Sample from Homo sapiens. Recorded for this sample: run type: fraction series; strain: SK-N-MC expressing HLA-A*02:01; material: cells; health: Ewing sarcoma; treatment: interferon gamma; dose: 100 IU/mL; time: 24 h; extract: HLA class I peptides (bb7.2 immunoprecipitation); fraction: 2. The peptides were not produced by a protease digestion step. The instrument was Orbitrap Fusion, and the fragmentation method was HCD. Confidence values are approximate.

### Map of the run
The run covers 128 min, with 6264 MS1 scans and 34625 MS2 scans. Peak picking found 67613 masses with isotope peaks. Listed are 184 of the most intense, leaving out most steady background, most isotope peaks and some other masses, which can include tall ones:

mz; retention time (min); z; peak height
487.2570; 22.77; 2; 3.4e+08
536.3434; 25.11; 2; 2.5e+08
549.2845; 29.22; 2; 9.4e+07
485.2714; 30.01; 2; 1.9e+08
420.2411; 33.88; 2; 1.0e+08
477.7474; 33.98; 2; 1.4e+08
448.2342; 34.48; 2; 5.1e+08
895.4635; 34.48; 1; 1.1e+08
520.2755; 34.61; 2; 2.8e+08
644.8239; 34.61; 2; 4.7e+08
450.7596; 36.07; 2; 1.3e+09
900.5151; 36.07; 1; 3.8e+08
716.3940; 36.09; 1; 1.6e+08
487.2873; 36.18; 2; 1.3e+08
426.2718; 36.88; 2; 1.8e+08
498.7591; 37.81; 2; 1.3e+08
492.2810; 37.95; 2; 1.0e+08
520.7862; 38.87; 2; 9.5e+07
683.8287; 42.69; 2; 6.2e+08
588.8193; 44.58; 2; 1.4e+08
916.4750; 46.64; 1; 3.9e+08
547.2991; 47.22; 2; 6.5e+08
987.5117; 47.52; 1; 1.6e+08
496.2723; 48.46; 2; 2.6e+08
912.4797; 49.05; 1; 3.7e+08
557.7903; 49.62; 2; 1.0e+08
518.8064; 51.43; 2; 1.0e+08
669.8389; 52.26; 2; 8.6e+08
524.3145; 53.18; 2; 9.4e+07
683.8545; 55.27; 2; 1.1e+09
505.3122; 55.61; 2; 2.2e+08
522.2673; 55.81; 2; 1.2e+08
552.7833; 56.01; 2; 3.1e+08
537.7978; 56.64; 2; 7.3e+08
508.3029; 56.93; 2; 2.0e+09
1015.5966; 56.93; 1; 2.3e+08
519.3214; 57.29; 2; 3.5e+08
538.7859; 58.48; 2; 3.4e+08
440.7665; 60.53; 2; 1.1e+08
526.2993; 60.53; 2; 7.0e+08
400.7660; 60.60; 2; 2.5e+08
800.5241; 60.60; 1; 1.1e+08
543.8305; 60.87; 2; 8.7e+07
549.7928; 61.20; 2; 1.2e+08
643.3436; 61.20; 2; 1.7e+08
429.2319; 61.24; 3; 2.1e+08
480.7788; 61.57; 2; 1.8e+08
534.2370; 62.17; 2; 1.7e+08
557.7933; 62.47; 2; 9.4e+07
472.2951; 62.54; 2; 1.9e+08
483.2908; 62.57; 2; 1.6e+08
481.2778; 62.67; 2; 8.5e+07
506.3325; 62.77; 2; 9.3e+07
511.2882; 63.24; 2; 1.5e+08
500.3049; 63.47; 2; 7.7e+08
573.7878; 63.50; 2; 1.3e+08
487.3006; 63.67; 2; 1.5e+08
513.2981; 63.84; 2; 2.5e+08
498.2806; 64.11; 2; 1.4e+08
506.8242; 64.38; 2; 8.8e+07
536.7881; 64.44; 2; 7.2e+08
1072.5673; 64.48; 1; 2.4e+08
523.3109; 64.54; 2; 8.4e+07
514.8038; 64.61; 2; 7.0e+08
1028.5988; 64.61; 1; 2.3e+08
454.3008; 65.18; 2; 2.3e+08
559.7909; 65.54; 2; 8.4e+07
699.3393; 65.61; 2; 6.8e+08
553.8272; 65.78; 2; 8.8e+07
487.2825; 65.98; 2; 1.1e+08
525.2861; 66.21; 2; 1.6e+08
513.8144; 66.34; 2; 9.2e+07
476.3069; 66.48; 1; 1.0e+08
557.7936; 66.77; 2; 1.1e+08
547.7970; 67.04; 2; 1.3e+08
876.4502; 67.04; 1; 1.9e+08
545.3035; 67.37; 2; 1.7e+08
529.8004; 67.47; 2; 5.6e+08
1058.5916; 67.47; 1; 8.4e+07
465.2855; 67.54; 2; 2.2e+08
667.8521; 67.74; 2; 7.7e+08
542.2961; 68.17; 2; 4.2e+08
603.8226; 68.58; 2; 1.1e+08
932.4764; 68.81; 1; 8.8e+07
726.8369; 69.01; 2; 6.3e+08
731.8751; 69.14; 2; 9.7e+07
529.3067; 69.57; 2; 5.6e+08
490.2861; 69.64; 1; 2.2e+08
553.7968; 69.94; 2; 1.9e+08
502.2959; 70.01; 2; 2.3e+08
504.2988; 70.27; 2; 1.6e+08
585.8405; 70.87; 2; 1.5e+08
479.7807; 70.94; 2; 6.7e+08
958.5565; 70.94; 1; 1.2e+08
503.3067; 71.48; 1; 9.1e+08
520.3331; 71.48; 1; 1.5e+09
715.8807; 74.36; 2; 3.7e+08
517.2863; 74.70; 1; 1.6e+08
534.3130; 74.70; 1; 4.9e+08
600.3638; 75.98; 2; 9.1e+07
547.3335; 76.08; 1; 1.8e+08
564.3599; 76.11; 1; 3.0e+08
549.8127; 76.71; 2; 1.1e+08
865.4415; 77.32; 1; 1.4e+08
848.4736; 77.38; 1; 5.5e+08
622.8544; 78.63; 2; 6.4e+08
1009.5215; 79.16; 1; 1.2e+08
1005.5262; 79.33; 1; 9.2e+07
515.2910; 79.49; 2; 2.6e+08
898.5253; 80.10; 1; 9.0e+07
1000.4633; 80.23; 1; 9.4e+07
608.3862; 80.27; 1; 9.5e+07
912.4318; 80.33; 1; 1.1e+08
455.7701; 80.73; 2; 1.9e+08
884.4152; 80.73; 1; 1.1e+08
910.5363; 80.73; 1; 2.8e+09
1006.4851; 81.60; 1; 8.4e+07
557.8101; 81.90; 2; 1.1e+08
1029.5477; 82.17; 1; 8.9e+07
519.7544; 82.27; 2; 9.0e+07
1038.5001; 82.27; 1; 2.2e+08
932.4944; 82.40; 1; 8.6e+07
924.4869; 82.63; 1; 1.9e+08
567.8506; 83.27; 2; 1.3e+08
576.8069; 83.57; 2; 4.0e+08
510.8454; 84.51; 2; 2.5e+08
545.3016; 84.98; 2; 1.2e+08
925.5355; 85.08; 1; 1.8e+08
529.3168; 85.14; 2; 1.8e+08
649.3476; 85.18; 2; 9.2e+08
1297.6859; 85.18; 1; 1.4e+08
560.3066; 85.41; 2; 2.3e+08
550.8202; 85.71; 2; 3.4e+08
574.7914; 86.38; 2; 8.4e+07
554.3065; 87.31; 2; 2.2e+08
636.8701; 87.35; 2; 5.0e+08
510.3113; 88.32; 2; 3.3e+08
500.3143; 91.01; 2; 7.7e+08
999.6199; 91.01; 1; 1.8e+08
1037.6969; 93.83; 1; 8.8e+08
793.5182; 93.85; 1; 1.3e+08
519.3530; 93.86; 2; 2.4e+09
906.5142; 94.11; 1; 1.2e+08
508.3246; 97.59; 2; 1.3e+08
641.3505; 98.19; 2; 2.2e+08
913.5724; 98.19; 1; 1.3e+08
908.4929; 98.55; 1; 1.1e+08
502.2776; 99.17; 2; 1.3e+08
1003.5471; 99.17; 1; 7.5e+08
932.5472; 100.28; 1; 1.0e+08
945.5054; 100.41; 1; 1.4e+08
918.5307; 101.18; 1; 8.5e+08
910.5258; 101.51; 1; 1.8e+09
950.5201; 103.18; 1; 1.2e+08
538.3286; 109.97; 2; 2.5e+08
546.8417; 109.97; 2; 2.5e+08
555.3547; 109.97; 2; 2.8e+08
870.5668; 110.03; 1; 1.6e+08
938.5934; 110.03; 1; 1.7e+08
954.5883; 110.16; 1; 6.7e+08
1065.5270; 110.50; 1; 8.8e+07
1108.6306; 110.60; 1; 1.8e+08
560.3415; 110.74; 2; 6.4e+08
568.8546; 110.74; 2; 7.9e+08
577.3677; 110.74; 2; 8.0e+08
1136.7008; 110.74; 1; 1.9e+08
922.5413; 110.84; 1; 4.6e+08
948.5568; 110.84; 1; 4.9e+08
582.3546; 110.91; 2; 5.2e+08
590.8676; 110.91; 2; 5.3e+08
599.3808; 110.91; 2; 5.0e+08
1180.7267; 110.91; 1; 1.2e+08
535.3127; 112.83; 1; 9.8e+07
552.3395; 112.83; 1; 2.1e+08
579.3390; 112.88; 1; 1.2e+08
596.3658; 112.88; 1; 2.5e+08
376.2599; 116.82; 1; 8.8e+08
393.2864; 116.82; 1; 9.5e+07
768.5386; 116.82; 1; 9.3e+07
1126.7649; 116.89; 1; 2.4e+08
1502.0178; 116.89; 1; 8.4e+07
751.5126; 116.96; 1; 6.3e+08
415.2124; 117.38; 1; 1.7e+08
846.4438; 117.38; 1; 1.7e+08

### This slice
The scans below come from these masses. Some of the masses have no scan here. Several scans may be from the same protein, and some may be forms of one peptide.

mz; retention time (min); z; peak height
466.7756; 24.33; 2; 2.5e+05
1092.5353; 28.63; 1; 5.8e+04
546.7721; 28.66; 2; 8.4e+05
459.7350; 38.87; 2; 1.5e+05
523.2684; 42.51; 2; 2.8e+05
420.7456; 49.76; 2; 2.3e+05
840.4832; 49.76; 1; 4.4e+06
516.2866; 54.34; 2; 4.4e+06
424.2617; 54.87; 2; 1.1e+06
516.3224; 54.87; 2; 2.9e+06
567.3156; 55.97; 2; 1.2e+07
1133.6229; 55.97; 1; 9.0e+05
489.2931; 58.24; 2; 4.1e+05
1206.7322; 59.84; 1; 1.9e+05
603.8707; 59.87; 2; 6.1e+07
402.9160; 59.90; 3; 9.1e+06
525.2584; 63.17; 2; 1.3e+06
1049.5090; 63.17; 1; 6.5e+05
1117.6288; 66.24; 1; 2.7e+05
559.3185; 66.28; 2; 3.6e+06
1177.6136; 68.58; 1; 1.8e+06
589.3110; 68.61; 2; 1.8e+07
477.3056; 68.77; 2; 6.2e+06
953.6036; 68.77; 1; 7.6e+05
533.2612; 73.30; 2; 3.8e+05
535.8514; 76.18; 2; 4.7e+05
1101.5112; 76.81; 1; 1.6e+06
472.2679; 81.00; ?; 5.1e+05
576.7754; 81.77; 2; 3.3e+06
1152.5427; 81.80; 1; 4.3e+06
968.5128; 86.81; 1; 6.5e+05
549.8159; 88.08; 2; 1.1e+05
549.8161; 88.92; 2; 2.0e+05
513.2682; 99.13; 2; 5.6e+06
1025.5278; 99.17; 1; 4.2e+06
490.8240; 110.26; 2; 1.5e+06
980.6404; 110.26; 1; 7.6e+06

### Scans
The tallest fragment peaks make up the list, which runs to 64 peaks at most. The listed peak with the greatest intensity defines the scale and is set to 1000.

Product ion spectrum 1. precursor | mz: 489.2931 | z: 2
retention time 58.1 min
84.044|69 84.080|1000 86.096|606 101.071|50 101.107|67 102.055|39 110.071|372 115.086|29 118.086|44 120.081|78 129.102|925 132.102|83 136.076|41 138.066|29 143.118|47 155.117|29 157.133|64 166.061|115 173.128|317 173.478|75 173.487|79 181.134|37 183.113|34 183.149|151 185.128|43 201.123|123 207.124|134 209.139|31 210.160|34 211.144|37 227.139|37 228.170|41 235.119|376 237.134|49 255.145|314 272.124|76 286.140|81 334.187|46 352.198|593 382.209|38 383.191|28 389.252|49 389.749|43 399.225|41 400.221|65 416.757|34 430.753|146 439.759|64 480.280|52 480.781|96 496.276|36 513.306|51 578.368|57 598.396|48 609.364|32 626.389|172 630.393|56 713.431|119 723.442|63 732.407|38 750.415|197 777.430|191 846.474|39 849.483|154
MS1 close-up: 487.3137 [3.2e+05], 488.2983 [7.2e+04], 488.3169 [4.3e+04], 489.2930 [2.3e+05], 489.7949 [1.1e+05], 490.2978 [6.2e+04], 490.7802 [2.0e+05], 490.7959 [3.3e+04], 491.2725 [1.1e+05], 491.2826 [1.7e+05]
Assignments: y1 at 118.086, y2 at 255.145, y3 at 352.198, y5 at 578.368, y7 at 750.415, y8 at 849.483, b2 at 228.170, b4 at 400.221, b5 at 513.306, b6 at 626.389, b7 at 723.442, b8++ at 430.753, y2-H2O at 237.134, y3-H2O at 334.187, y7-H2O at 732.407, b2-H2O at 210.160, b2-NH3 at 211.144, b4-H2O at 382.209, b4-NH3 at 383.191, b5-NH3 at 496.276, b6-NH3 at 609.364, a1 at 101.107, a6 at 598.396, precursor-NH3++ at 480.781, internal PH-CO at 207.124, internal PH at 235.119, internal VGD at 272.124, internal GDL at 286.140, internal GDLL at 399.225, imm K-NH3 at 84.080, imm L/I at 86.096, imm H at 110.071
First choice: KVGDLLPHV
Reliability: very high, 99%
Source protein: WD repeat-containing protein 19 (WDR19, Q8NEZ3)

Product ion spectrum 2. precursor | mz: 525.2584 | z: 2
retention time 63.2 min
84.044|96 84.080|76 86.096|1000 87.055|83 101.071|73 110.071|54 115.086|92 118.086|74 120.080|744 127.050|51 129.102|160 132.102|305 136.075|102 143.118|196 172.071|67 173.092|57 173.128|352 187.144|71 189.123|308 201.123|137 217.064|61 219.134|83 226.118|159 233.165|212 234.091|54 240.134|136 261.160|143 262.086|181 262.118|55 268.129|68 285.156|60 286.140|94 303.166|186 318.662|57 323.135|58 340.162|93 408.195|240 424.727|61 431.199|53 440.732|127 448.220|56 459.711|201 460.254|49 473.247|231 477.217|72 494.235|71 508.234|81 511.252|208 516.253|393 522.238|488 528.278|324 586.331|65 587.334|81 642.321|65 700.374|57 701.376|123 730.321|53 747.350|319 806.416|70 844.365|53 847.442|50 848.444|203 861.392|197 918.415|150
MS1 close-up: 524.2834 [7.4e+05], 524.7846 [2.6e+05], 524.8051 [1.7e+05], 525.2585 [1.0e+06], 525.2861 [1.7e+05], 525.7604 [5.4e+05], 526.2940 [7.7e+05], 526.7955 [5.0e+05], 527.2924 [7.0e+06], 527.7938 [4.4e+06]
Assignments: y1 at 132.102, y2 at 189.123, y3 at 303.166, y5 at 528.278, y6 at 642.321, b2 at 261.160, b3 at 408.195, b4 at 522.238, b6 at 747.350, b7 at 861.392, b8 at 918.415, y3-H2O at 285.156, y3-NH3 at 286.140, y5-NH3 at 511.252, b6-NH3 at 730.321, b7-NH3 at 844.365, a2 at 233.165, precursor-H2O++ at 516.253, internal NG at 172.071, internal PQ at 226.118, internal M[+15.9949]N-CO at 234.091, internal M[+15.9949]N at 262.086, internal NPQ at 340.162, imm Q-NH3 at 84.044, imm L/I at 86.096, imm N at 87.055, imm Q at 101.071, imm F at 120.080
First choice: FLM[+15.9949]NPQNGL
Reliability: very high, 99%
Source protein: Ubiquitin-like domain-containing CTD phosphatase 1 (UBLCP1, Q8WVY7)
Likely also present: SIFNIGSRGP [z=2] - y2 at 173.092, b2 at 201.123, y5 at 473.247, y6 at 586.331, y7 at 700.374, y8 at 847.442

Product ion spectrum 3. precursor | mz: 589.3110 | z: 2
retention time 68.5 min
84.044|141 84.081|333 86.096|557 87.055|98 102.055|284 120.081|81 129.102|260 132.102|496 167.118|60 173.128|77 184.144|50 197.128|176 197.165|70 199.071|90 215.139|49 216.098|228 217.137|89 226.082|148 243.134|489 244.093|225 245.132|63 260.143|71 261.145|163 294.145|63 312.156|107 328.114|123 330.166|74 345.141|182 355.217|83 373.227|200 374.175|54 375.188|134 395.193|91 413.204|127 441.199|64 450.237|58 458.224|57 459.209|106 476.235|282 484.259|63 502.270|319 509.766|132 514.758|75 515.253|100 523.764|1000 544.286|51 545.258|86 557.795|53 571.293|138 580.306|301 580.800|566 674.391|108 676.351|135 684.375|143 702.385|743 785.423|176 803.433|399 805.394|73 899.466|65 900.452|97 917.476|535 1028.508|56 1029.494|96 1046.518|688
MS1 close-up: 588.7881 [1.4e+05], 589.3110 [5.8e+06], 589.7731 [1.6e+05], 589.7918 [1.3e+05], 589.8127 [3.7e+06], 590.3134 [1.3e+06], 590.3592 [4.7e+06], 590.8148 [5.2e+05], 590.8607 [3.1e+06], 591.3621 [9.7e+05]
Assignments: y1 at 132.102, y2 at 261.145, y3 at 375.188, y4 at 476.235, y6 at 676.351, y7 at 805.394, b2 at 260.143, b3 at 373.227, b4 at 502.270, b6 at 702.385, b7 at 803.433, b8 at 917.476, b9 at 1046.518, b9++ at 523.764, y2-H2O at 243.134, y4-H2O at 458.224, y4-NH3 at 459.209, b3-H2O at 355.217, b4-H2O at 484.259, b5-H2O at 571.293, b6-H2O at 684.375, b7-H2O at 785.423, b8-H2O at 899.466, b8-NH3 at 900.452, b8-H2O++ at 450.237, b9-H2O at 1028.508, b9-NH3 at 1029.494, b9-H2O++ at 514.758, b9-NH3++ at 515.253, a6 at 674.391, precursor-H2O++ at 580.306, precursor-NH3++ at 580.800, internal IT-H2O at 197.128, internal IT at 215.139, internal TN at 216.098, internal ML-CO at 217.137, internal NE-H2O at 226.082, internal NE at 244.093, internal ML at 245.132, internal LES-H2O at 312.156, internal LES at 330.166, internal TNE at 345.141, internal MLE at 374.175, imm E-H2O at 84.044, imm K-NH3 at 84.081, imm L/I at 86.096, imm N at 87.055, imm E at 102.055
First choice: KMLESITNEL
Reliability: very high, 99%
Source protein: Enhancer of mRNA-decapping protein 3 (EDC3, Q96F86)

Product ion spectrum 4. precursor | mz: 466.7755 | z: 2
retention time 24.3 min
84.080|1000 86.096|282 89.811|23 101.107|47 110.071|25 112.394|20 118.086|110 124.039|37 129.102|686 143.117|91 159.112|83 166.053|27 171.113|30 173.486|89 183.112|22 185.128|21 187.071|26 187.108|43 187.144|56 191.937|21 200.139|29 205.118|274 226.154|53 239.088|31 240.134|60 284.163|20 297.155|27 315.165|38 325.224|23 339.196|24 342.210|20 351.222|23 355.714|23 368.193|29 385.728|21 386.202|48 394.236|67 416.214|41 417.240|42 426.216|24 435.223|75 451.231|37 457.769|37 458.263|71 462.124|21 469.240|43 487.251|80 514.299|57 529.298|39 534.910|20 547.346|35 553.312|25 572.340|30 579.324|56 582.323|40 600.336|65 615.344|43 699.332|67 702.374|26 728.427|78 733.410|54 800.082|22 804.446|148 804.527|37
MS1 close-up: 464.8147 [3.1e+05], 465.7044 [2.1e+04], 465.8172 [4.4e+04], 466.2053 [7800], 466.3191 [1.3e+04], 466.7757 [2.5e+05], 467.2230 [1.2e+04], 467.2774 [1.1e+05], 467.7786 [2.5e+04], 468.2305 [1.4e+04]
Assignments: y1 at 118.086, y2 at 205.118, y5 at 547.346, y7 at 733.410, y8 at 804.446, b2 at 200.139, b4 at 386.202, b5 at 514.299, b6 at 615.344, b7 at 728.427, y2-H2O at 187.108, b2-NH3 at 183.112, b3-NH3 at 240.134, b4-H2O at 368.193, b7-H2O++ at 355.714, a1 at 101.107, precursor-H2O++ at 457.769, precursor-NH3++ at 458.263, internal GEK-H2O at 297.155, internal GEK at 315.165, internal GEKT at 416.214, imm K-NH3 at 84.080, imm L/I at 86.096
First choice: KAGEKTISV
Reliability: very high, 99%
Source protein: DNA repair protein XRCC1 (XRCC1, P18887)

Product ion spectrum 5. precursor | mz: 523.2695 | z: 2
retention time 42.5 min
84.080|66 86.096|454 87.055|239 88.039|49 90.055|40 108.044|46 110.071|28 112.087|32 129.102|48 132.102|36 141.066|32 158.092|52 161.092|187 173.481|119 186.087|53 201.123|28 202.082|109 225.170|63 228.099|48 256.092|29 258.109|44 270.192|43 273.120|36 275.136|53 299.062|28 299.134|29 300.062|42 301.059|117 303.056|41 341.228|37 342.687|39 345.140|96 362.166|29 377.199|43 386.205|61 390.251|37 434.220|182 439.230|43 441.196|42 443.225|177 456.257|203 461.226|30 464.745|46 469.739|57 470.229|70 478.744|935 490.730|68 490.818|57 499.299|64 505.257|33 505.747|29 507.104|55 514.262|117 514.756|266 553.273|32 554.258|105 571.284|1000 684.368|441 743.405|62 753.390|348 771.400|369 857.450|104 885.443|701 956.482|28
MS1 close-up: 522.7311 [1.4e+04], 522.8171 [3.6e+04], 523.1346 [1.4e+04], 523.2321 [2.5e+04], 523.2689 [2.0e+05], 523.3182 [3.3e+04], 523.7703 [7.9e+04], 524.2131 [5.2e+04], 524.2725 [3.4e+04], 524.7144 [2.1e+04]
Assignments: y1 at 90.055, y2 at 161.092, y3 at 275.136, y4 at 362.166, b2 at 270.192, b3 at 341.228, b4 at 456.257, b5 at 571.284, b6 at 684.368, b6++ at 342.687, b7 at 771.400, b7++ at 386.205, b8 at 885.443, b8++ at 443.225, b9 at 956.482, b9++ at 478.744, y3-NH3 at 258.109, y4-NH3 at 345.140, b4-NH3 at 439.230, b5-H2O at 553.273, b5-NH3 at 554.258, b7-H2O at 753.390, b7-H2O++ at 377.199, b8-H2O++ at 434.220, b9-H2O++ at 469.739, b9-NH3++ at 470.229, a7 at 743.405, a8 at 857.450, precursor-H2O++ at 514.262, precursor-NH3++ at 514.756, internal NA-CO at 158.092, internal NA at 186.087, internal LS at 201.123, internal SN at 202.082, internal SNA at 273.120, imm L/I at 86.096, imm N at 87.055, imm D at 88.039, imm R-NH3 at 112.087
First choice: RLADDLSNAA
Reliability: very high, 99%
Source protein: Magnesium transporter MRS2 homolog, mitochondrial (MRS2, Q9HD23)

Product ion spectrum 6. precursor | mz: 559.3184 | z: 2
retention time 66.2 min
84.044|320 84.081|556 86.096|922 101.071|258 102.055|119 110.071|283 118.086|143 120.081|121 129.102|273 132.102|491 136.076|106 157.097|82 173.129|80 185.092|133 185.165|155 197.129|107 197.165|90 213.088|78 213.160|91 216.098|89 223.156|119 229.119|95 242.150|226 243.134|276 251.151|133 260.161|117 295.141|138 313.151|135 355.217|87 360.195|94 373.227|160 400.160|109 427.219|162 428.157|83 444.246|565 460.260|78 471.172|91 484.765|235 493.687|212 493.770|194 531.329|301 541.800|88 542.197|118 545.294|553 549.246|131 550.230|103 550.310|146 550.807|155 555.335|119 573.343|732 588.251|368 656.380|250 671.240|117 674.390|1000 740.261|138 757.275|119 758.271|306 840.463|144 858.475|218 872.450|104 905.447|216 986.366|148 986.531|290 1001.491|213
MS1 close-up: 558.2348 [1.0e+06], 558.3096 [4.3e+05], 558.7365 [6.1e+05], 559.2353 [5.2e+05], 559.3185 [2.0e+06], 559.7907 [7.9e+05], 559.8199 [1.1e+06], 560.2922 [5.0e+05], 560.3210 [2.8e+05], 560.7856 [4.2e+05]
Assignments: y1 at 132.102, y2 at 260.161, y4 at 444.246, y5 at 545.294, b3 at 373.227, b4 at 460.260, b5 at 573.343, b6 at 674.390, b8 at 858.475, b9 at 986.531, b9++ at 493.770, y2-H2O at 242.150, y2-NH3 at 243.134, y4-NH3 at 427.219, b3-H2O at 355.217, b5-H2O at 555.335, b6-H2O at 656.380, b8-H2O at 840.463, b9-H2O++ at 484.765, precursor-H2O++ at 550.310, precursor-NH3++ at 550.807, internal PS-CO at 157.097, internal PS at 185.092, internal SQ at 216.098, internal PSQ-H2O at 295.141, internal PSQ at 313.151, imm Q-NH3 at 84.044, imm K-NH3 at 84.081, imm L/I at 86.096, imm Q at 101.071
First choice: KMLSITPSQL
Reliability: very high, 99%
Source protein: Protein NYNRIN (NYNRIN, Q9P2P1)

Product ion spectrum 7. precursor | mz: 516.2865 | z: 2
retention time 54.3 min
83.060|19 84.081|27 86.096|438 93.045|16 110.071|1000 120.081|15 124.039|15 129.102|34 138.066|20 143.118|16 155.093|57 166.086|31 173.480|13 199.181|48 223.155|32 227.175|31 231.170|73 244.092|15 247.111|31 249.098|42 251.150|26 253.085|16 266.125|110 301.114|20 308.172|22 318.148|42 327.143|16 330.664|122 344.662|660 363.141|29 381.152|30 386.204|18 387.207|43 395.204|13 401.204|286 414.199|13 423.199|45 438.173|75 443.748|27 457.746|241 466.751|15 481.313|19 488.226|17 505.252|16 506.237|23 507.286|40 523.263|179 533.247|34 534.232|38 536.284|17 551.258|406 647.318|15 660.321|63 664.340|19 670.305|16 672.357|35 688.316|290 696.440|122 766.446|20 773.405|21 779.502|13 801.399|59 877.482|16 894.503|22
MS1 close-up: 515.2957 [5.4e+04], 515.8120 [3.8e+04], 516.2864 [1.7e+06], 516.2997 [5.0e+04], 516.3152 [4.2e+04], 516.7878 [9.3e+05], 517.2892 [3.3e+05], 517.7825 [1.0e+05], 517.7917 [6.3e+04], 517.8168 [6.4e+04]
Assignments: y2 at 231.170, y4 at 481.313, y7 at 766.446, y8 at 894.503, b2 at 266.125, b3 at 381.152, b4 at 438.173, b5 at 551.258, b6 at 688.316, b6++ at 344.662, b7 at 801.399, b7++ at 401.204, b8++ at 457.746, y8-NH3 at 877.482, b2-NH3 at 249.098, b3-H2O at 363.141, b5-H2O at 533.247, b5-NH3 at 534.232, b6-H2O at 670.305, a5 at 523.263, a6 at 660.321, a7 at 773.405, internal IL-CO at 199.181, internal IH-CO at 223.155, internal IL at 227.175, internal QD at 244.092, internal IH at 251.150, internal QDG at 301.114, internal GIH at 308.172, internal QDGI at 414.199, internal DGIH at 423.199, imm L/I at 86.096, imm H at 110.071
First choice: HQDGIHILV
Reliability: very high, 99%
Source protein: UDP-N-acetylglucosamine--peptide N-acetylglucosaminyltransferase 110 kDa subunit (OGT, O15294)

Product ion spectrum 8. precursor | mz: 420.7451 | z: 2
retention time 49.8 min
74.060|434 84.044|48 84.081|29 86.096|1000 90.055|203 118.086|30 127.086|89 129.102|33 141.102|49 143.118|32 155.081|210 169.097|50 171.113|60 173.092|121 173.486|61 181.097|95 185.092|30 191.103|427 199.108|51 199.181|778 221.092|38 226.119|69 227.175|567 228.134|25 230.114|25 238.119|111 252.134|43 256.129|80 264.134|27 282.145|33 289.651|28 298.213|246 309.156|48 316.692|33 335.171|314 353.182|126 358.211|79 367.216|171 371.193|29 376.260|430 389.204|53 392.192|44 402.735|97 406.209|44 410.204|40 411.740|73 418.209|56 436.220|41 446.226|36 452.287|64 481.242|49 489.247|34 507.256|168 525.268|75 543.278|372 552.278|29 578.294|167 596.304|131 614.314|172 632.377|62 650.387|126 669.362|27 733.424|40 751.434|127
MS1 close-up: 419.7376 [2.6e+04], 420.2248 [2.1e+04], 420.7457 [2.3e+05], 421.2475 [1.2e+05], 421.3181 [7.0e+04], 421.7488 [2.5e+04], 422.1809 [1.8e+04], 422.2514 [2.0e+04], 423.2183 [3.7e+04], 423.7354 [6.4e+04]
Assignments: y1 at 90.055, y2 at 191.103, y4 at 389.204, y5 at 446.226, y6 at 543.278, y7 at 614.314, b2 at 227.175, b3 at 298.213, b5 at 452.287, b7 at 650.387, b8 at 751.434, y2-H2O at 173.092, y4-H2O at 371.193, y6-H2O at 525.268, y7-H2O at 596.304, b7-H2O at 632.377, b8-H2O at 733.424, a2 at 199.181, precursor-H2O++ at 411.740, internal PG-CO at 127.086, internal AP-CO at 141.102, internal PG at 155.081, internal AP at 169.097, internal PT-CO at 171.113, internal PT-H2O at 181.097, internal PT at 199.108, internal APG at 226.119, internal GPT-H2O at 238.119, internal PGP at 252.134, internal GPT at 256.129, internal PGPT at 353.182, imm T at 74.060, imm L/I at 86.096
First choice: LIAPGPTTA
Reliability: very high, 99%
Source protein: Protein wntless homolog (WLS, Q5T9L3)

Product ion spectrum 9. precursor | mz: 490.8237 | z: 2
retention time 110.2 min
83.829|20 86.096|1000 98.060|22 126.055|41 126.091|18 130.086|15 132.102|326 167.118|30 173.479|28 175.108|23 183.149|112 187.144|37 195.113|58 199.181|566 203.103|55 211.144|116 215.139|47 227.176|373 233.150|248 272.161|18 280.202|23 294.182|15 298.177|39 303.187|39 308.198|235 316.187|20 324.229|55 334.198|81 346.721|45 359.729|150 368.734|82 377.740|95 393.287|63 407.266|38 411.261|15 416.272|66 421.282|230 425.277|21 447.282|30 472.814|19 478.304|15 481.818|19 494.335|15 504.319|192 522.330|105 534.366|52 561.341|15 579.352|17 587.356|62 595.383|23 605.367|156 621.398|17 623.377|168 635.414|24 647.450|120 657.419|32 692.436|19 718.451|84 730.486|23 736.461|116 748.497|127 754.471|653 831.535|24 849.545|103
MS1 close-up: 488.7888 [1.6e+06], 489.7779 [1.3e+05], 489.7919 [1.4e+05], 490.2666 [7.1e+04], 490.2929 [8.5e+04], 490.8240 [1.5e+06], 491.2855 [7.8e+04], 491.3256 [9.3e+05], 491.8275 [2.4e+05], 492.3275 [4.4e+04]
Assignments: y1 at 132.102, y2 at 233.150, y3 at 334.198, y4 at 447.282, y6 at 657.419, y7 at 754.471, b2 at 227.176, b3 at 324.229, b4 at 421.282, b5 at 534.366, b6 at 647.450, b7 at 748.497, b8 at 849.545, y2-H2O at 215.139, y3-H2O at 316.187, y7-H2O at 736.461, b7-H2O at 730.486, b8-H2O at 831.535, a2 at 199.181, a4 at 393.287, precursor-H2O++ at 481.818, internal PP-CO at 167.118, internal TT-CO at 175.108, internal IP-CO at 183.149, internal PP at 195.113, internal TT at 203.103, internal IP at 211.144, internal IPP at 308.198, internal PILT at 425.277, internal PPILT at 522.330, internal PPILTT at 623.377, imm L/I at 86.096
First choice: LIPPILTTL
Reliability: very high, 99%
Source protein: NADH-ubiquinone oxidoreductase chain 5 (MT-ND5, P03915)

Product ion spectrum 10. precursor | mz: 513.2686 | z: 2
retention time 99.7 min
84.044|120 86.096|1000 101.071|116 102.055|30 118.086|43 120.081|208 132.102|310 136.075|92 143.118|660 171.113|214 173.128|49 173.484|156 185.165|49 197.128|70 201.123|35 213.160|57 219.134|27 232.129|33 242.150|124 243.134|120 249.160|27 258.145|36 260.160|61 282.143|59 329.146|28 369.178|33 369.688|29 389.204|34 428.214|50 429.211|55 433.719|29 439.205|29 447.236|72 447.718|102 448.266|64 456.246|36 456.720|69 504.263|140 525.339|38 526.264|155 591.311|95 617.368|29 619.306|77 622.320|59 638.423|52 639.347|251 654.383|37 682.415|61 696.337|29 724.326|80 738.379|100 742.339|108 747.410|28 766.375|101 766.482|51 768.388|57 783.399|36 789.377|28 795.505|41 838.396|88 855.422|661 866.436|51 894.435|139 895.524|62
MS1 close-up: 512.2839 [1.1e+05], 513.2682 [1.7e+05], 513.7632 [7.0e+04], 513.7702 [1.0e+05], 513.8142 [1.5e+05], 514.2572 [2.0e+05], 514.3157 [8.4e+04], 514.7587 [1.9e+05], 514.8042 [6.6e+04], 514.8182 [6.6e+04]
Assignments: y1 at 132.102, y2 at 260.160, y3 at 389.204, y4 at 526.264, y7 at 855.422, y7++ at 428.214, b2 at 171.113, b7 at 766.375, b8 at 894.435, b8++ at 447.718, y2-H2O at 242.150, y2-NH3 at 243.134, y7-NH3 at 838.396, b8-NH3++ at 439.205, a2 at 143.118, a3 at 258.145, a7 at 738.379, a8 at 866.436, precursor-H2O++ at 504.263, imm E-H2O at 84.044, imm L/I at 86.096, imm Q at 101.071, imm E at 102.055
First choice: GLDLTHEQL
Reliability: high, 85%

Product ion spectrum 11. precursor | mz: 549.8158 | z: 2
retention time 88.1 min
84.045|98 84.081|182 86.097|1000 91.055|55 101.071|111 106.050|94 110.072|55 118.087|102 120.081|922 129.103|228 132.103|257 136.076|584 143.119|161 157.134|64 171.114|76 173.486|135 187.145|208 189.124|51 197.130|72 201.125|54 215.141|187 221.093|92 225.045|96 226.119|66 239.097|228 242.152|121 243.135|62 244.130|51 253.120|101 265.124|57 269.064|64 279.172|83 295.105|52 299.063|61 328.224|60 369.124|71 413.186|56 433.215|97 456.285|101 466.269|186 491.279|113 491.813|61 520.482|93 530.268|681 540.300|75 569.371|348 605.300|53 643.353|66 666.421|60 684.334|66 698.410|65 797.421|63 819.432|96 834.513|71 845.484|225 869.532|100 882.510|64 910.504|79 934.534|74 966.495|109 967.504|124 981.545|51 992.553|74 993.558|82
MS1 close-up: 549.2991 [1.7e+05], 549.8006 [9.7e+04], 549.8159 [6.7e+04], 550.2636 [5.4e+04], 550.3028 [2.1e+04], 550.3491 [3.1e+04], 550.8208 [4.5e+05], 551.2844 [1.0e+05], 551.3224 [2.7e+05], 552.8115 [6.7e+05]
Assignments: y1 at 118.087, y2 at 265.124, y4 at 433.215, y5 at 530.268, y6 at 643.353, b2 at 215.141, b3 at 328.224, b4 at 456.285, b5 at 569.371, b6 at 666.421, b8 at 834.513, b9 at 981.545, y2-CH4SO at 201.125, y5-CH4SO at 466.269, b2-H2O at 197.130, a2 at 187.145, internal PPAM[+15.9949] at 413.186, imm Q-NH3 at 84.045, imm L/I at 86.097, imm Q at 101.071
First choice: TLLQLPPAM[+15.9949]V
Reliability: very high, 99%
Source protein: RNA helicase aquarius (AQR, O60306)

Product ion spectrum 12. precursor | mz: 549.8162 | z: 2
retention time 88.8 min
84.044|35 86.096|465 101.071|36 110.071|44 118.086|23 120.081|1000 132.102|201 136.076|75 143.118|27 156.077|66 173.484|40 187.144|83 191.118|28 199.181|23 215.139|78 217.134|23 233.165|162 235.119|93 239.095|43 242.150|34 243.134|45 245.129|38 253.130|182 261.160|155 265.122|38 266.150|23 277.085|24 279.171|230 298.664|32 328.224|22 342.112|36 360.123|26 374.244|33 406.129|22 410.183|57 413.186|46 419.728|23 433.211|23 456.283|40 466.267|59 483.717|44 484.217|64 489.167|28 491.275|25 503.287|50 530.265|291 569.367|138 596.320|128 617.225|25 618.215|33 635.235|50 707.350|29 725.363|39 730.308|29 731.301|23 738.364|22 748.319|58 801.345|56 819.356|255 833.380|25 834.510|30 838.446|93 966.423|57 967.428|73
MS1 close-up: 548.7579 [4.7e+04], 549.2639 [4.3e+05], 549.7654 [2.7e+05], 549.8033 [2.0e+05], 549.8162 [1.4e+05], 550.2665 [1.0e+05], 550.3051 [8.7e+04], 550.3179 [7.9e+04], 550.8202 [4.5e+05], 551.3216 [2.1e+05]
The same precursor as scan 11. Shared peaks include that scan's b3, b4, b5, b8, y1, y2, y4 and y5.
Assignments: y1 at 118.086, y2 at 265.122, y4 at 433.211, y5 at 530.265, b2 at 215.139, b3 at 328.224, b4 at 456.283, b5 at 569.367, b8 at 834.510, y5-CH4SO at 466.267, a2 at 187.144, internal PPA at 266.150, internal PPAM[+15.9949] at 413.186, imm Q-NH3 at 84.044, imm L/I at 86.096, imm Q at 101.071
First choice: TLLQLPPAM[+15.9949]V
Reliability: very high, 99%
Source protein: RNA helicase aquarius (AQR, O60306)

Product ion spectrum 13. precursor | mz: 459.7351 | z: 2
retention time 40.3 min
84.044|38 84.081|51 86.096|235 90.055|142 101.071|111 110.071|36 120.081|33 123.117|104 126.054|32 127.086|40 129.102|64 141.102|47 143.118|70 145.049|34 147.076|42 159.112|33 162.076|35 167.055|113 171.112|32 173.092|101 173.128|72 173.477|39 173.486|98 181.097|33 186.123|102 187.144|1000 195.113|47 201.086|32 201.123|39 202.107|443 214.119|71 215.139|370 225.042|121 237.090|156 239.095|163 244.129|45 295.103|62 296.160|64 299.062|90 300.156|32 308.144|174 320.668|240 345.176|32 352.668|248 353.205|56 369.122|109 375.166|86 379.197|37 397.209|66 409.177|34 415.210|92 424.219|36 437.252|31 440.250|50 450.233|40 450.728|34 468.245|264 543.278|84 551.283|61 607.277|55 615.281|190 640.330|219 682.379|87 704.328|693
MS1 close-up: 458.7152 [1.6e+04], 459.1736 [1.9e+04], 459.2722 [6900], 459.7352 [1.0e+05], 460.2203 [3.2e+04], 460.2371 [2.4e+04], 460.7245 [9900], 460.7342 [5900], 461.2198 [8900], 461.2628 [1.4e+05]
Assignments: y1 at 90.055, y2 at 237.090, y4 at 409.177, y6 at 607.277, y7 at 704.328, b2 at 215.139, b7 at 682.379, y2-CH4SO at 173.092, y3-CH4SO at 244.129, y4-CH4SO at 345.176, y6-CH4SO at 543.278, y7-CH4SO at 640.330, a2 at 187.144, precursor-H2O++ at 450.728, internal PPT at 296.160, internal PTT at 300.156, internal PPTT at 397.209, internal PPTTA at 468.245, internal PPTTAM[+15.9949] at 615.281, imm L/I at 86.096
First choice: TLPPTTAM[+15.9949]A
Reliability: high, 85%
Source protein: Integrator complex subunit 8 (INTS8, Q75QN2)

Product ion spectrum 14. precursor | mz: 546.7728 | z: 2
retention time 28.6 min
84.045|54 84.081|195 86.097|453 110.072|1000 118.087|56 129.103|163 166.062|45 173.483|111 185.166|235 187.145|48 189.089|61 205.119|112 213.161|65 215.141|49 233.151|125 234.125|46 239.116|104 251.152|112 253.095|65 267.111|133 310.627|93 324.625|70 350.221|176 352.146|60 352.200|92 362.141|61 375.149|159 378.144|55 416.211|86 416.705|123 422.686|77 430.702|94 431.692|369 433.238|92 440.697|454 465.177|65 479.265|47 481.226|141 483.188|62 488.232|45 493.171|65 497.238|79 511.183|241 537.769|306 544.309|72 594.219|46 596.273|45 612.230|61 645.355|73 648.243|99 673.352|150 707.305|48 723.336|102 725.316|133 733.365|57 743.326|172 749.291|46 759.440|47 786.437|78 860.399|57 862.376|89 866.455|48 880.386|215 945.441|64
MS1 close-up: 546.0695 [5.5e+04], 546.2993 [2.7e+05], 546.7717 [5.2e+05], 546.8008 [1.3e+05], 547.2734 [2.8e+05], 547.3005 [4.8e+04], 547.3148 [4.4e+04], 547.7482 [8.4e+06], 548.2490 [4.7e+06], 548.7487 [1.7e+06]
Assignments: y2 at 233.151, y6 at 743.326, y7 at 880.386, y7++ at 440.697, y8++ at 497.238, b2 at 213.161, b3 at 350.221, b4 at 479.265, b6 at 723.336, b7 at 860.399, b7++ at 430.702, b8++ at 481.226, y2-H2O at 215.141, y3-H2O at 352.200, y5-H2O at 596.273, y6-H2O at 725.316, y7-H2O at 862.376, y7-H2O++ at 431.692, y8-H2O++ at 488.232, a2 at 185.166, precursor-H2O++ at 537.769, internal HT at 239.116, internal LH at 251.152, internal DH at 253.095, internal HE at 267.111, internal EDHT at 483.188, internal HEED at 511.183, imm E-H2O at 84.045, imm L/I at 86.097, imm H at 110.072
First choice: VLHEEDHTL
Reliability: very high, 99%
Source protein: DNA-directed RNA polymerases I and III subunit RPAC2 (POLR1D, P0DPB6)

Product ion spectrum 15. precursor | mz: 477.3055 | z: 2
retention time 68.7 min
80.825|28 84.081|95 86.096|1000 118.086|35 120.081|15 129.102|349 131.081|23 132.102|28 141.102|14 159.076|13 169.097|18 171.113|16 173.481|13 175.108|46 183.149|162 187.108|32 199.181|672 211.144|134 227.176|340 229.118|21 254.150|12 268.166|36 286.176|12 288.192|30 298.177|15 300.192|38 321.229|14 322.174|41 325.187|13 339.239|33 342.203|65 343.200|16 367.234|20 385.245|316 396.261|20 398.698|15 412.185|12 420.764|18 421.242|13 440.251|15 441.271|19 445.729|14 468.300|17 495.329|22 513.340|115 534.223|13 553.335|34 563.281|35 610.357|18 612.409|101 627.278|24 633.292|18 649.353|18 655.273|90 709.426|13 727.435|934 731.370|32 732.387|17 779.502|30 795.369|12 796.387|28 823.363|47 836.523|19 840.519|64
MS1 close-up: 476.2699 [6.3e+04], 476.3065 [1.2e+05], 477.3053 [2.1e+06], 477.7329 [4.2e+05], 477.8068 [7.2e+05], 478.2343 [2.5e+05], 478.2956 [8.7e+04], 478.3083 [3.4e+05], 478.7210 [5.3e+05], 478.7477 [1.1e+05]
Assignments: y1 at 118.086, y2 at 175.108, y3 at 288.192, y4 at 385.245, y5 at 513.340, y6 at 612.409, y7 at 727.435, y8 at 840.519, y8++ at 420.764, b2 at 227.176, b3 at 342.203, b4 at 441.271, b7 at 779.502, b8 at 836.523, y4-H2O at 367.234, y7-H2O at 709.426, a2 at 199.181, precursor-H2O++ at 468.300, internal LG at 171.113, internal PL-CO at 183.149, internal PL at 211.144, internal ID at 229.118, internal PLG at 268.166, internal KPL at 339.239, internal DVK at 343.200, internal KPLG at 396.261, internal DVKP at 440.251, imm K-NH3 at 84.081, imm L/I at 86.096
First choice: LIDVKPLGV
Reliability: very high, 99%
Source protein: Ubiquitin-like domain-containing CTD phosphatase 1 (UBLCP1, Q8WVY7)

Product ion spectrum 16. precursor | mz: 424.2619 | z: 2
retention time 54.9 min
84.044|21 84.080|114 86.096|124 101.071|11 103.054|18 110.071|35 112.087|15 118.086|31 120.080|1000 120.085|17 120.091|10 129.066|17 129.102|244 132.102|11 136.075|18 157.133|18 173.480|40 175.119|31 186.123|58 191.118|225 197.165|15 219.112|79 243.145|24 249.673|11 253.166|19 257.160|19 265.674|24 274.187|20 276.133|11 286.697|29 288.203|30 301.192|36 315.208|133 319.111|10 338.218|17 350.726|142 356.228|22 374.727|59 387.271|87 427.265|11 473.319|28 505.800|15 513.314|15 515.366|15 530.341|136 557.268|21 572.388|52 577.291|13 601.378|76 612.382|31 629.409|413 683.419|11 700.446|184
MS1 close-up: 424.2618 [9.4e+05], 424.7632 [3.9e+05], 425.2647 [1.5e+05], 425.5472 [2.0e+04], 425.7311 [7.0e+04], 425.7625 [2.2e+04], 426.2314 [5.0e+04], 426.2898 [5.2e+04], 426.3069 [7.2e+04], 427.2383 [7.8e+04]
Assignments: y1 at 118.086, y2 at 274.187, y3 at 387.271, y4 at 515.366, y5 at 572.388, y5++ at 286.697, y6 at 629.409, y6++ at 315.208, y7 at 700.446, y7++ at 350.726, b2 at 219.112, b3 at 276.133, y2-NH3 at 257.160, y4-NH3++ at 249.673, y6-NH3 at 612.382, y7-NH3 at 683.419, a2 at 191.118, internal AG-CO at 101.071, internal AG at 129.066, internal GK at 186.123, internal GGK at 243.145, internal GGKL at 356.228, imm K-NH3 at 84.080, imm L/I at 86.096, imm R-NH3 at 112.087, imm F at 120.080
First choice: FAGGKLRV
Reliability: very high, 99%
Source protein: Transmembrane emp24 domain-containing protein 4 (TMED4, Q7Z7H5)

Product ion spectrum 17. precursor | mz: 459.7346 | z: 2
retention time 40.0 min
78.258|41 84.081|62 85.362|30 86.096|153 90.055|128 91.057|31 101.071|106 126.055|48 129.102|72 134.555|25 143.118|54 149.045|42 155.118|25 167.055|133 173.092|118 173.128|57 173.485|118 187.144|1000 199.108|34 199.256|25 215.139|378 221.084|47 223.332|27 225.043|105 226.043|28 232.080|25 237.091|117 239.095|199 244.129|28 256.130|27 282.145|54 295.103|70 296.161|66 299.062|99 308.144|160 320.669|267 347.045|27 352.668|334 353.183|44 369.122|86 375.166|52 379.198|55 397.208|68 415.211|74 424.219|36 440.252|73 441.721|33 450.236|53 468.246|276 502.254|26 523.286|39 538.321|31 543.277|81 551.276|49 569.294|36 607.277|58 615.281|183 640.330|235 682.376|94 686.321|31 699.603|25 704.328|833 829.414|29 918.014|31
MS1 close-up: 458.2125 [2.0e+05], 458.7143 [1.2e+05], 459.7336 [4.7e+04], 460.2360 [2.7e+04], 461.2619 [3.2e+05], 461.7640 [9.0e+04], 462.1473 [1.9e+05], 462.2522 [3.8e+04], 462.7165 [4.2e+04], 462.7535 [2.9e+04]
The same precursor as scan 13 and at about the same time. Shared peaks include scan 13's b2, b7, y1, y2, y6 and y7.
Assignments: y1 at 90.055, y2 at 237.091, y6 at 607.277, y7 at 704.328, b2 at 215.139, b7 at 682.376, b8 at 829.414, y2-CH4SO at 173.092, y3-CH4SO at 244.129, y6-CH4SO at 543.277, y7-CH4SO at 640.330, y7-H2O at 686.321, a2 at 187.144, internal PT at 199.108, internal PPT at 296.161, internal PPTT at 397.208, internal PPTTA at 468.246, internal PPTTAM[+15.9949] at 615.281, imm L/I at 86.096, y1 isotope at 91.057
First choice: TLPPTTAM[+15.9949]A
Reliability: moderate, 75%
Source protein: Integrator complex subunit 8 (INTS8, Q75QN2), if the peptide is right

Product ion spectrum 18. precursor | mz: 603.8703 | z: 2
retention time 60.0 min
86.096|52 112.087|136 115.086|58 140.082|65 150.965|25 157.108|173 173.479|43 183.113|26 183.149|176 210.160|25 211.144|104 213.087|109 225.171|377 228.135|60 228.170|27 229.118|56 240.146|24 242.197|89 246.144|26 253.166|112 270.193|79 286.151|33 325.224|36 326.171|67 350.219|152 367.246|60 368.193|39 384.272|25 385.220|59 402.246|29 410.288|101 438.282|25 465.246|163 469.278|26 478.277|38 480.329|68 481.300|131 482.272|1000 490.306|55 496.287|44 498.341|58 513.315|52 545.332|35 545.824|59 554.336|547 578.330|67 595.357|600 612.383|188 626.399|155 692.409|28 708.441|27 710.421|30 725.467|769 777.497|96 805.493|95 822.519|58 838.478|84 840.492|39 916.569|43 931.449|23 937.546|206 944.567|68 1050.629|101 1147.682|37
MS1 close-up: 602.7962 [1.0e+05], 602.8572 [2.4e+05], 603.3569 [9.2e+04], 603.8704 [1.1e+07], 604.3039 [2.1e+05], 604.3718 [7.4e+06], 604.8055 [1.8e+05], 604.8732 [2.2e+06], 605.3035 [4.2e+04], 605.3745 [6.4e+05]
Assignments: y2 at 246.144, y3 at 402.246, y5 at 612.383, y6 at 725.467, y7 at 840.492, y8 at 937.546, y8++ at 469.278, y9 at 1050.629, b2 at 270.193, b3 at 367.246, b4 at 482.272, b5 at 595.357, b6 at 692.409, b7 at 805.493, b8++ at 481.300, b9++ at 545.332, y2-H2O at 228.135, y2-NH3 at 229.118, y3-NH3 at 385.220, y6-NH3 at 708.441, b2-NH3 at 253.166, b3-NH3 at 350.219, b4-NH3 at 465.246, b5-NH3 at 578.330, b8-NH3 at 944.567, a2 at 242.197, a7 at 777.497, internal LP-CO at 183.149, internal LP at 211.144, internal PD at 213.087, internal LPD at 326.171, internal IPLR at 480.329, imm L/I at 86.096, imm R-NH3 at 112.087
First choice: RLPDIPLRQV
Reliability: very high, 99%
Source protein: Integrator complex subunit 8 (INTS8, Q75QN2)

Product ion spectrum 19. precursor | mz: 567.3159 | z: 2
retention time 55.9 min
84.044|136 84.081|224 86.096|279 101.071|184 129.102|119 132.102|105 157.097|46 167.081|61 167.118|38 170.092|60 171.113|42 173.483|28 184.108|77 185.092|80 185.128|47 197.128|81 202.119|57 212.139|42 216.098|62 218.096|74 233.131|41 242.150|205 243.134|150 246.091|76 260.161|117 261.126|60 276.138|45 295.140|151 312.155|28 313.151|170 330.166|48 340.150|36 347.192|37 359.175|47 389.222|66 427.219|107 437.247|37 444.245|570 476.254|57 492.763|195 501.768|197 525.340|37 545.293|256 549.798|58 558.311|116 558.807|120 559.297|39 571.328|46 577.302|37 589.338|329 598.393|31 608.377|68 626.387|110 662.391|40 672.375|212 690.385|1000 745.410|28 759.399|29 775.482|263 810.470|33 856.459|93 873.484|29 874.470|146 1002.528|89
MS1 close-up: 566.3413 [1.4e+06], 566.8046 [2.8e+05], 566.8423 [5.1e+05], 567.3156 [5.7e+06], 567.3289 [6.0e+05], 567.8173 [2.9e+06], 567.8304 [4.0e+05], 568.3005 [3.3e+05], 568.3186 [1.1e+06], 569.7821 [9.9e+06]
Compared with scan 6, this peptide measures about 16.00 Da heavier. The peaks in common include scan 6's y1, y2, y4 and y5. Moved by the same mass: scan 6's b3 to 389.222, b4 to 476.254, b5 to 589.338, b6 to 690.385, b8 to 874.470.
Assignments: y1 at 132.102, y2 at 260.161, y3 at 347.192, y4 at 444.245, y5 at 545.293, y7 at 745.410, b2 at 276.138, b3 at 389.222, b4 at 476.254, b5 at 589.338, b6 at 690.385, b8 at 874.470, b9 at 1002.528, b9++ at 501.768, y2-H2O at 242.150, y2-NH3 at 243.134, y3-NH3 at 330.166, y4-NH3 at 427.219, b2-CH4SO at 212.139, b5-CH4SO at 525.340, b5-H2O at 571.328, b6-CH4SO at 626.387, b6-H2O at 672.375, b8-CH4SO at 810.470, b8-H2O at 856.459, b9-H2O++ at 492.763, a6 at 662.391, precursor-H2O++ at 558.311, precursor-NH3++ at 558.807, internal PS-CO at 157.097, internal PS-H2O at 167.081, internal PS at 185.092, internal SQ at 216.098, internal M[+15.9949]L-CO at 233.131, internal M[+15.9949]L at 261.126, internal PSQ-H2O at 295.140, internal PSQ at 313.151, imm Q-NH3 at 84.044, imm K-NH3 at 84.081, imm L/I at 86.096, imm Q at 101.071
First choice: KM[+15.9949]LSITPSQL
Reliability: very high, 99%
Source protein: Protein NYNRIN (NYNRIN, Q9P2P1)

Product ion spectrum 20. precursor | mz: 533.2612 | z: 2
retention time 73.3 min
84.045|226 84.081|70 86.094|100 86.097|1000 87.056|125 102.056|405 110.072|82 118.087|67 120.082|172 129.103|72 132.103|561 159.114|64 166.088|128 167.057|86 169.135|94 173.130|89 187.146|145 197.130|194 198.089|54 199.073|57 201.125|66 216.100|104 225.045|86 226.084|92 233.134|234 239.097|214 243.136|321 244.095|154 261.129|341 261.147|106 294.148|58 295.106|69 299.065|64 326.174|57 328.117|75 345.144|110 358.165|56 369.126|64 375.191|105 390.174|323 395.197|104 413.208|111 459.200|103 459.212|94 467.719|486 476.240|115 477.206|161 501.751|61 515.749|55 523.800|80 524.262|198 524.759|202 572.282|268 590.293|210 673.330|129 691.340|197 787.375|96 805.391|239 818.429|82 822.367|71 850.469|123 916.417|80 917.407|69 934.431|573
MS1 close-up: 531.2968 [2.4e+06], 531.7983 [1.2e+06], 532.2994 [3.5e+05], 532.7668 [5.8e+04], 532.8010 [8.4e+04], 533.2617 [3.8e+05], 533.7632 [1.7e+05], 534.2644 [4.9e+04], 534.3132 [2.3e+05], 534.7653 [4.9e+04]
Against scan 3, the neutral mass is about 112.10 Da lighter. The peaks in common include scan 3's y1, y2, y3 and y4. Moved by the same mass: scan 3's b3 to 261.129 (b2 here), b4 to 390.174 (b3 here), b6 to 590.293 (b5 here), b7 to 691.340 (b6 here), b8 to 805.391 (b7 here).
Assignments: y1 at 132.103, y2 at 261.147, y3 at 375.191, y4 at 476.240, b2 at 261.129, b3 at 390.174, b4 at 477.206, b5 at 590.293, b6 at 691.340, b7 at 805.391, b8 at 934.431, y2-H2O at 243.136, y3-NH3 at 358.165, y4-NH3 at 459.212, b2-CH4SO at 197.130, b3-CH4SO at 326.174, b4-CH4SO at 413.208, b4-H2O at 459.200, b5-H2O at 572.282, b6-H2O at 673.330, b7-H2O at 787.375, b8-H2O at 916.417, b8-NH3 at 917.407, a2 at 233.134, precursor-H2O++ at 524.262, internal SI-CO at 173.130, internal TN-H2O at 198.089, internal SI at 201.125, internal TN at 216.100, internal NE-H2O at 226.084, internal NE at 244.095, internal TNE at 345.144, imm E-H2O at 84.045, imm L/I at 86.097, imm N at 87.056, imm E at 102.056, precursor-H2O++ isotope at 524.759
First choice: M[+15.9949]LESITNEL
Reliability: very high, 99%
Source protein: Enhancer of mRNA-decapping protein 3 (EDC3, Q96F86)

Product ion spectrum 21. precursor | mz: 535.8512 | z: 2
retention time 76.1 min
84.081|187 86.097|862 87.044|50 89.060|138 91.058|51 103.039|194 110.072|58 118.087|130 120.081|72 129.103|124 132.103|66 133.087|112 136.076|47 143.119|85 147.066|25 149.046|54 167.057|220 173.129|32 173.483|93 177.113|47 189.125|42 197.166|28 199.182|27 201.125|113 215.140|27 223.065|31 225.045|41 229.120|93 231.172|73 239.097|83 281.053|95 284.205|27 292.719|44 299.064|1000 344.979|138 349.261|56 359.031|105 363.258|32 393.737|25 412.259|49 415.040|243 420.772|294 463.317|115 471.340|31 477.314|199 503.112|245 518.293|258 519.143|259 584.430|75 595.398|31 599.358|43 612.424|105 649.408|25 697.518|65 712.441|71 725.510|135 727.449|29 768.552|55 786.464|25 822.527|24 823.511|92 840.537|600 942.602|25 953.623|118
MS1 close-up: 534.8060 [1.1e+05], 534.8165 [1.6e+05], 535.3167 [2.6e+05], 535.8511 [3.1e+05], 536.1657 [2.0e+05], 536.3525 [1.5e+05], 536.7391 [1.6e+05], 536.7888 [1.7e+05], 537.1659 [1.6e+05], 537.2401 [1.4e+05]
Assignments: y1 at 118.087, y2 at 231.172, y8 at 942.602, b5 at 612.424, b6 at 725.510, b6++ at 363.258, b7 at 840.537, b7++ at 420.772, b8 at 953.623, b8++ at 477.314, b5-NH3 at 595.398, b7-H2O at 822.527, b7-NH3 at 823.511, b7-NH3++ at 412.259, a5 at 584.430, a6 at 697.518, imm K-NH3 at 84.081, imm L/I at 86.097
First choice: KLRTLIDLV
Reliability: very high, 99%
Source protein: Zinc finger E-box-binding homeobox 2 (ZEB2, O60315)

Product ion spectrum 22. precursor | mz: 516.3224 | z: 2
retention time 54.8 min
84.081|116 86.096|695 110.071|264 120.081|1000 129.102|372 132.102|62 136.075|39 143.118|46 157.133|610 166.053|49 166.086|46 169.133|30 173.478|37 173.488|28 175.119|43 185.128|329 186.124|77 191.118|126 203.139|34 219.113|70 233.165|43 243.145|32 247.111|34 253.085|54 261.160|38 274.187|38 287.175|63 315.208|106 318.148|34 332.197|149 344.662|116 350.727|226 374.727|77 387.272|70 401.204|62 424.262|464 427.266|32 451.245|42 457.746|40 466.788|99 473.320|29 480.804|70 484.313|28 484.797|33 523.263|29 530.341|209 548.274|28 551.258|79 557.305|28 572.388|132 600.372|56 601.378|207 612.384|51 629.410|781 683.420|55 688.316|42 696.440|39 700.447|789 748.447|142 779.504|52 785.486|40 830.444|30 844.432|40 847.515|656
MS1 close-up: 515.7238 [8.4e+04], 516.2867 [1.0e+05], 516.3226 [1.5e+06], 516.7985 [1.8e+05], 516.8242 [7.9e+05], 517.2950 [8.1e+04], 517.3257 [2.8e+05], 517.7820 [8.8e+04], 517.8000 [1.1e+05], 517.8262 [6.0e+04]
Relative to scan 16, the neutral mass is about 184.12 Da heavier. The peaks in common include that scan's y2, y3, y5, y6, y6++, y7 and y7++.
Assignments: y2 at 274.187, y3 at 387.272, y5 at 572.388, y6 at 629.410, y6++ at 315.208, y7 at 700.447, y7++ at 350.727, y8 at 847.515, y8++ at 424.262, y9++ at 480.804, b2 at 185.128, b3 at 332.197, y6-NH3 at 612.384, y7-NH3 at 683.420, a2 at 157.133, internal GK at 186.124, internal FA-CO at 191.118, internal FA at 219.113, internal LF-CO at 233.165, internal GGK at 243.145, internal LF at 261.160, imm K-NH3 at 84.081, imm L/I at 86.096, imm F at 120.081
First choice: ALFAGGKLRV
Reliability: very high, 99%
Source protein: Transmembrane emp24 domain-containing protein 4 (TMED4, Q7Z7H5)

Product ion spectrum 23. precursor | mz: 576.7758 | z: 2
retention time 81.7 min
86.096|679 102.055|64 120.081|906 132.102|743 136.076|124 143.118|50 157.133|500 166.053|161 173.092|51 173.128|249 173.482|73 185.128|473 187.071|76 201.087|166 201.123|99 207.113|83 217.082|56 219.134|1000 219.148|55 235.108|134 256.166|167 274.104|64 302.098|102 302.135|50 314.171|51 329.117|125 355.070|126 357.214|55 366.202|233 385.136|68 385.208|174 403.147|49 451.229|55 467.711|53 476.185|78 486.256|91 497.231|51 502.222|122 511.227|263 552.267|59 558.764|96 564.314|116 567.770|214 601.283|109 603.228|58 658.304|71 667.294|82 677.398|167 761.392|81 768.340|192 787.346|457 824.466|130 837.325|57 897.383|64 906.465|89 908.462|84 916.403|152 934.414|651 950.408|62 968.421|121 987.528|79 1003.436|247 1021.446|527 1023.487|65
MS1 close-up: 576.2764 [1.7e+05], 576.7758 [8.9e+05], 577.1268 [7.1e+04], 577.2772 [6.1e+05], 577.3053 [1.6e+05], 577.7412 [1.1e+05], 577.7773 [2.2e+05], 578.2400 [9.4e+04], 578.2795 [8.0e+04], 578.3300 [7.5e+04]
Assignments: y1 at 132.102, y2 at 219.134, y3 at 366.202, y5 at 552.267, y6 at 667.294, y7 at 768.340, y8 at 897.383, y9 at 968.421, b2 at 185.128, b3 at 256.166, b4 at 385.208, b5 at 486.256, b6 at 601.283, b7 at 658.304, b8 at 787.346, b9 at 934.414, b10 at 1021.446, y2-H2O at 201.123, y9-H2O at 950.408, b9-H2O at 916.403, b10-H2O at 1003.436, a2 at 157.133, a4 at 357.214, precursor-H2O++ at 567.770, internal AE-CO at 173.092, internal GE at 187.071, internal AE at 201.087, internal FS-CO at 207.113, internal TD at 217.082, internal FS at 235.108, internal TDG at 274.104, internal DGE at 302.098, internal AET at 302.135, internal LAE at 314.171, internal ETDG at 403.147, imm L/I at 86.096, imm E at 102.055, imm F at 120.081
First choice: ALAETDGEFSL
Reliability: very high, 99%
Source protein: RNA helicase aquarius (AQR, O60306)

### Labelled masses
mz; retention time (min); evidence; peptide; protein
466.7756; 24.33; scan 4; KAGEKTISV; XRCC1
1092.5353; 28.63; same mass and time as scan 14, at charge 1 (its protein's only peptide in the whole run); VLHEEDHTL; POLR1D (rests on one peptide)
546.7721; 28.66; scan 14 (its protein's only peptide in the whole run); VLHEEDHTL; POLR1D (rests on one peptide)
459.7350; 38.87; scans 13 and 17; TLPPTTAM[+15.9949]A; INTS8
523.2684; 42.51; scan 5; RLADDLSNAA; MRS2
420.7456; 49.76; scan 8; LIAPGPTTA; WLS
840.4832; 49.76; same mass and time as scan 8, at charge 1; LIAPGPTTA; WLS
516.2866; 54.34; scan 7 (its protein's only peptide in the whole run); HQDGIHILV; OGT (rests on one peptide)
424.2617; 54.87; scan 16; FAGGKLRV; TMED4
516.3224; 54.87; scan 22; ALFAGGKLRV; TMED4
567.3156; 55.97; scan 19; KM[+15.9949]LSITPSQL; NYNRIN
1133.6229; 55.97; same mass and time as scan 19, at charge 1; KM[+15.9949]LSITPSQL; NYNRIN
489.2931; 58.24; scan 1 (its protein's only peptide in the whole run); KVGDLLPHV; WDR19 (rests on one peptide)
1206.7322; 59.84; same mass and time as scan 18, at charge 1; RLPDIPLRQV; INTS8
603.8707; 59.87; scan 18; RLPDIPLRQV; INTS8
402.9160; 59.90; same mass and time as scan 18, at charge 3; RLPDIPLRQV; INTS8
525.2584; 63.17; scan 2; FLM[+15.9949]NPQNGL; UBLCP1
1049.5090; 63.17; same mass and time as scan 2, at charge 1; FLM[+15.9949]NPQNGL; UBLCP1
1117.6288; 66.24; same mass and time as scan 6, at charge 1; KMLSITPSQL; NYNRIN
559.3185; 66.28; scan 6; KMLSITPSQL; NYNRIN
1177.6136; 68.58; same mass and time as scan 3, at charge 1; KMLESITNEL; EDC3
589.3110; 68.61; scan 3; KMLESITNEL; EDC3
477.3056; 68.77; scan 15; LIDVKPLGV; UBLCP1
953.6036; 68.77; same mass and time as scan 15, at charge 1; LIDVKPLGV; UBLCP1
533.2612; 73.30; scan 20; M[+15.9949]LESITNEL; EDC3
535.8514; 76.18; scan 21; KLRTLIDLV; ZEB2
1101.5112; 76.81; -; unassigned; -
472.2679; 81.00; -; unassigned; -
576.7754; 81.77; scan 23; ALAETDGEFSL; AQR
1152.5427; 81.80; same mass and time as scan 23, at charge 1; ALAETDGEFSL; AQR
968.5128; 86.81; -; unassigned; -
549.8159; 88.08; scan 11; TLLQLPPAM[+15.9949]V; AQR
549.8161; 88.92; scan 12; TLLQLPPAM[+15.9949]V; AQR
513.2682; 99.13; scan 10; GLDLTHEQL; -
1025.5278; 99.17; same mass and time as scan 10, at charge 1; GLDLTHEQL; -
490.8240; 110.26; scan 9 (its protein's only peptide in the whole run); LIPPILTTL; MT-ND5 (rests on one peptide)
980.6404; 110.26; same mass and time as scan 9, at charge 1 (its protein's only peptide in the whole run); LIPPILTTL; MT-ND5 (rests on one peptide)

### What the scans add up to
- Scans 2 and 15: 2 peptides of Ubiquitin-like domain-containing CTD phosphatase 1 (UBLCP1, Q8WVY7). These scans cover residues 226-234 and 258-266 of its 318 residues.
- Scans 3 and 20: 2 peptides of Enhancer of mRNA-decapping protein 3 (EDC3, Q96F86). These scans cover residues 373-382 of its 508 residues.
- Scans 11, 12 and 23: 2 peptides of RNA helicase aquarius (AQR, O60306). These scans cover residues 130-140 and 1382-1391 of its 1485 residues.
- Scans 13 and 18: 2 peptides of Integrator complex subunit 8 (INTS8, Q75QN2). These scans cover residues 134-142 and 649-658 of its 995 residues. Scan 17 may belong here too.
- Scans 16 and 22: 2 peptides of Transmembrane emp24 domain-containing protein 4 (TMED4, Q7Z7H5). These scans cover residues 122-131 of its 227 residues.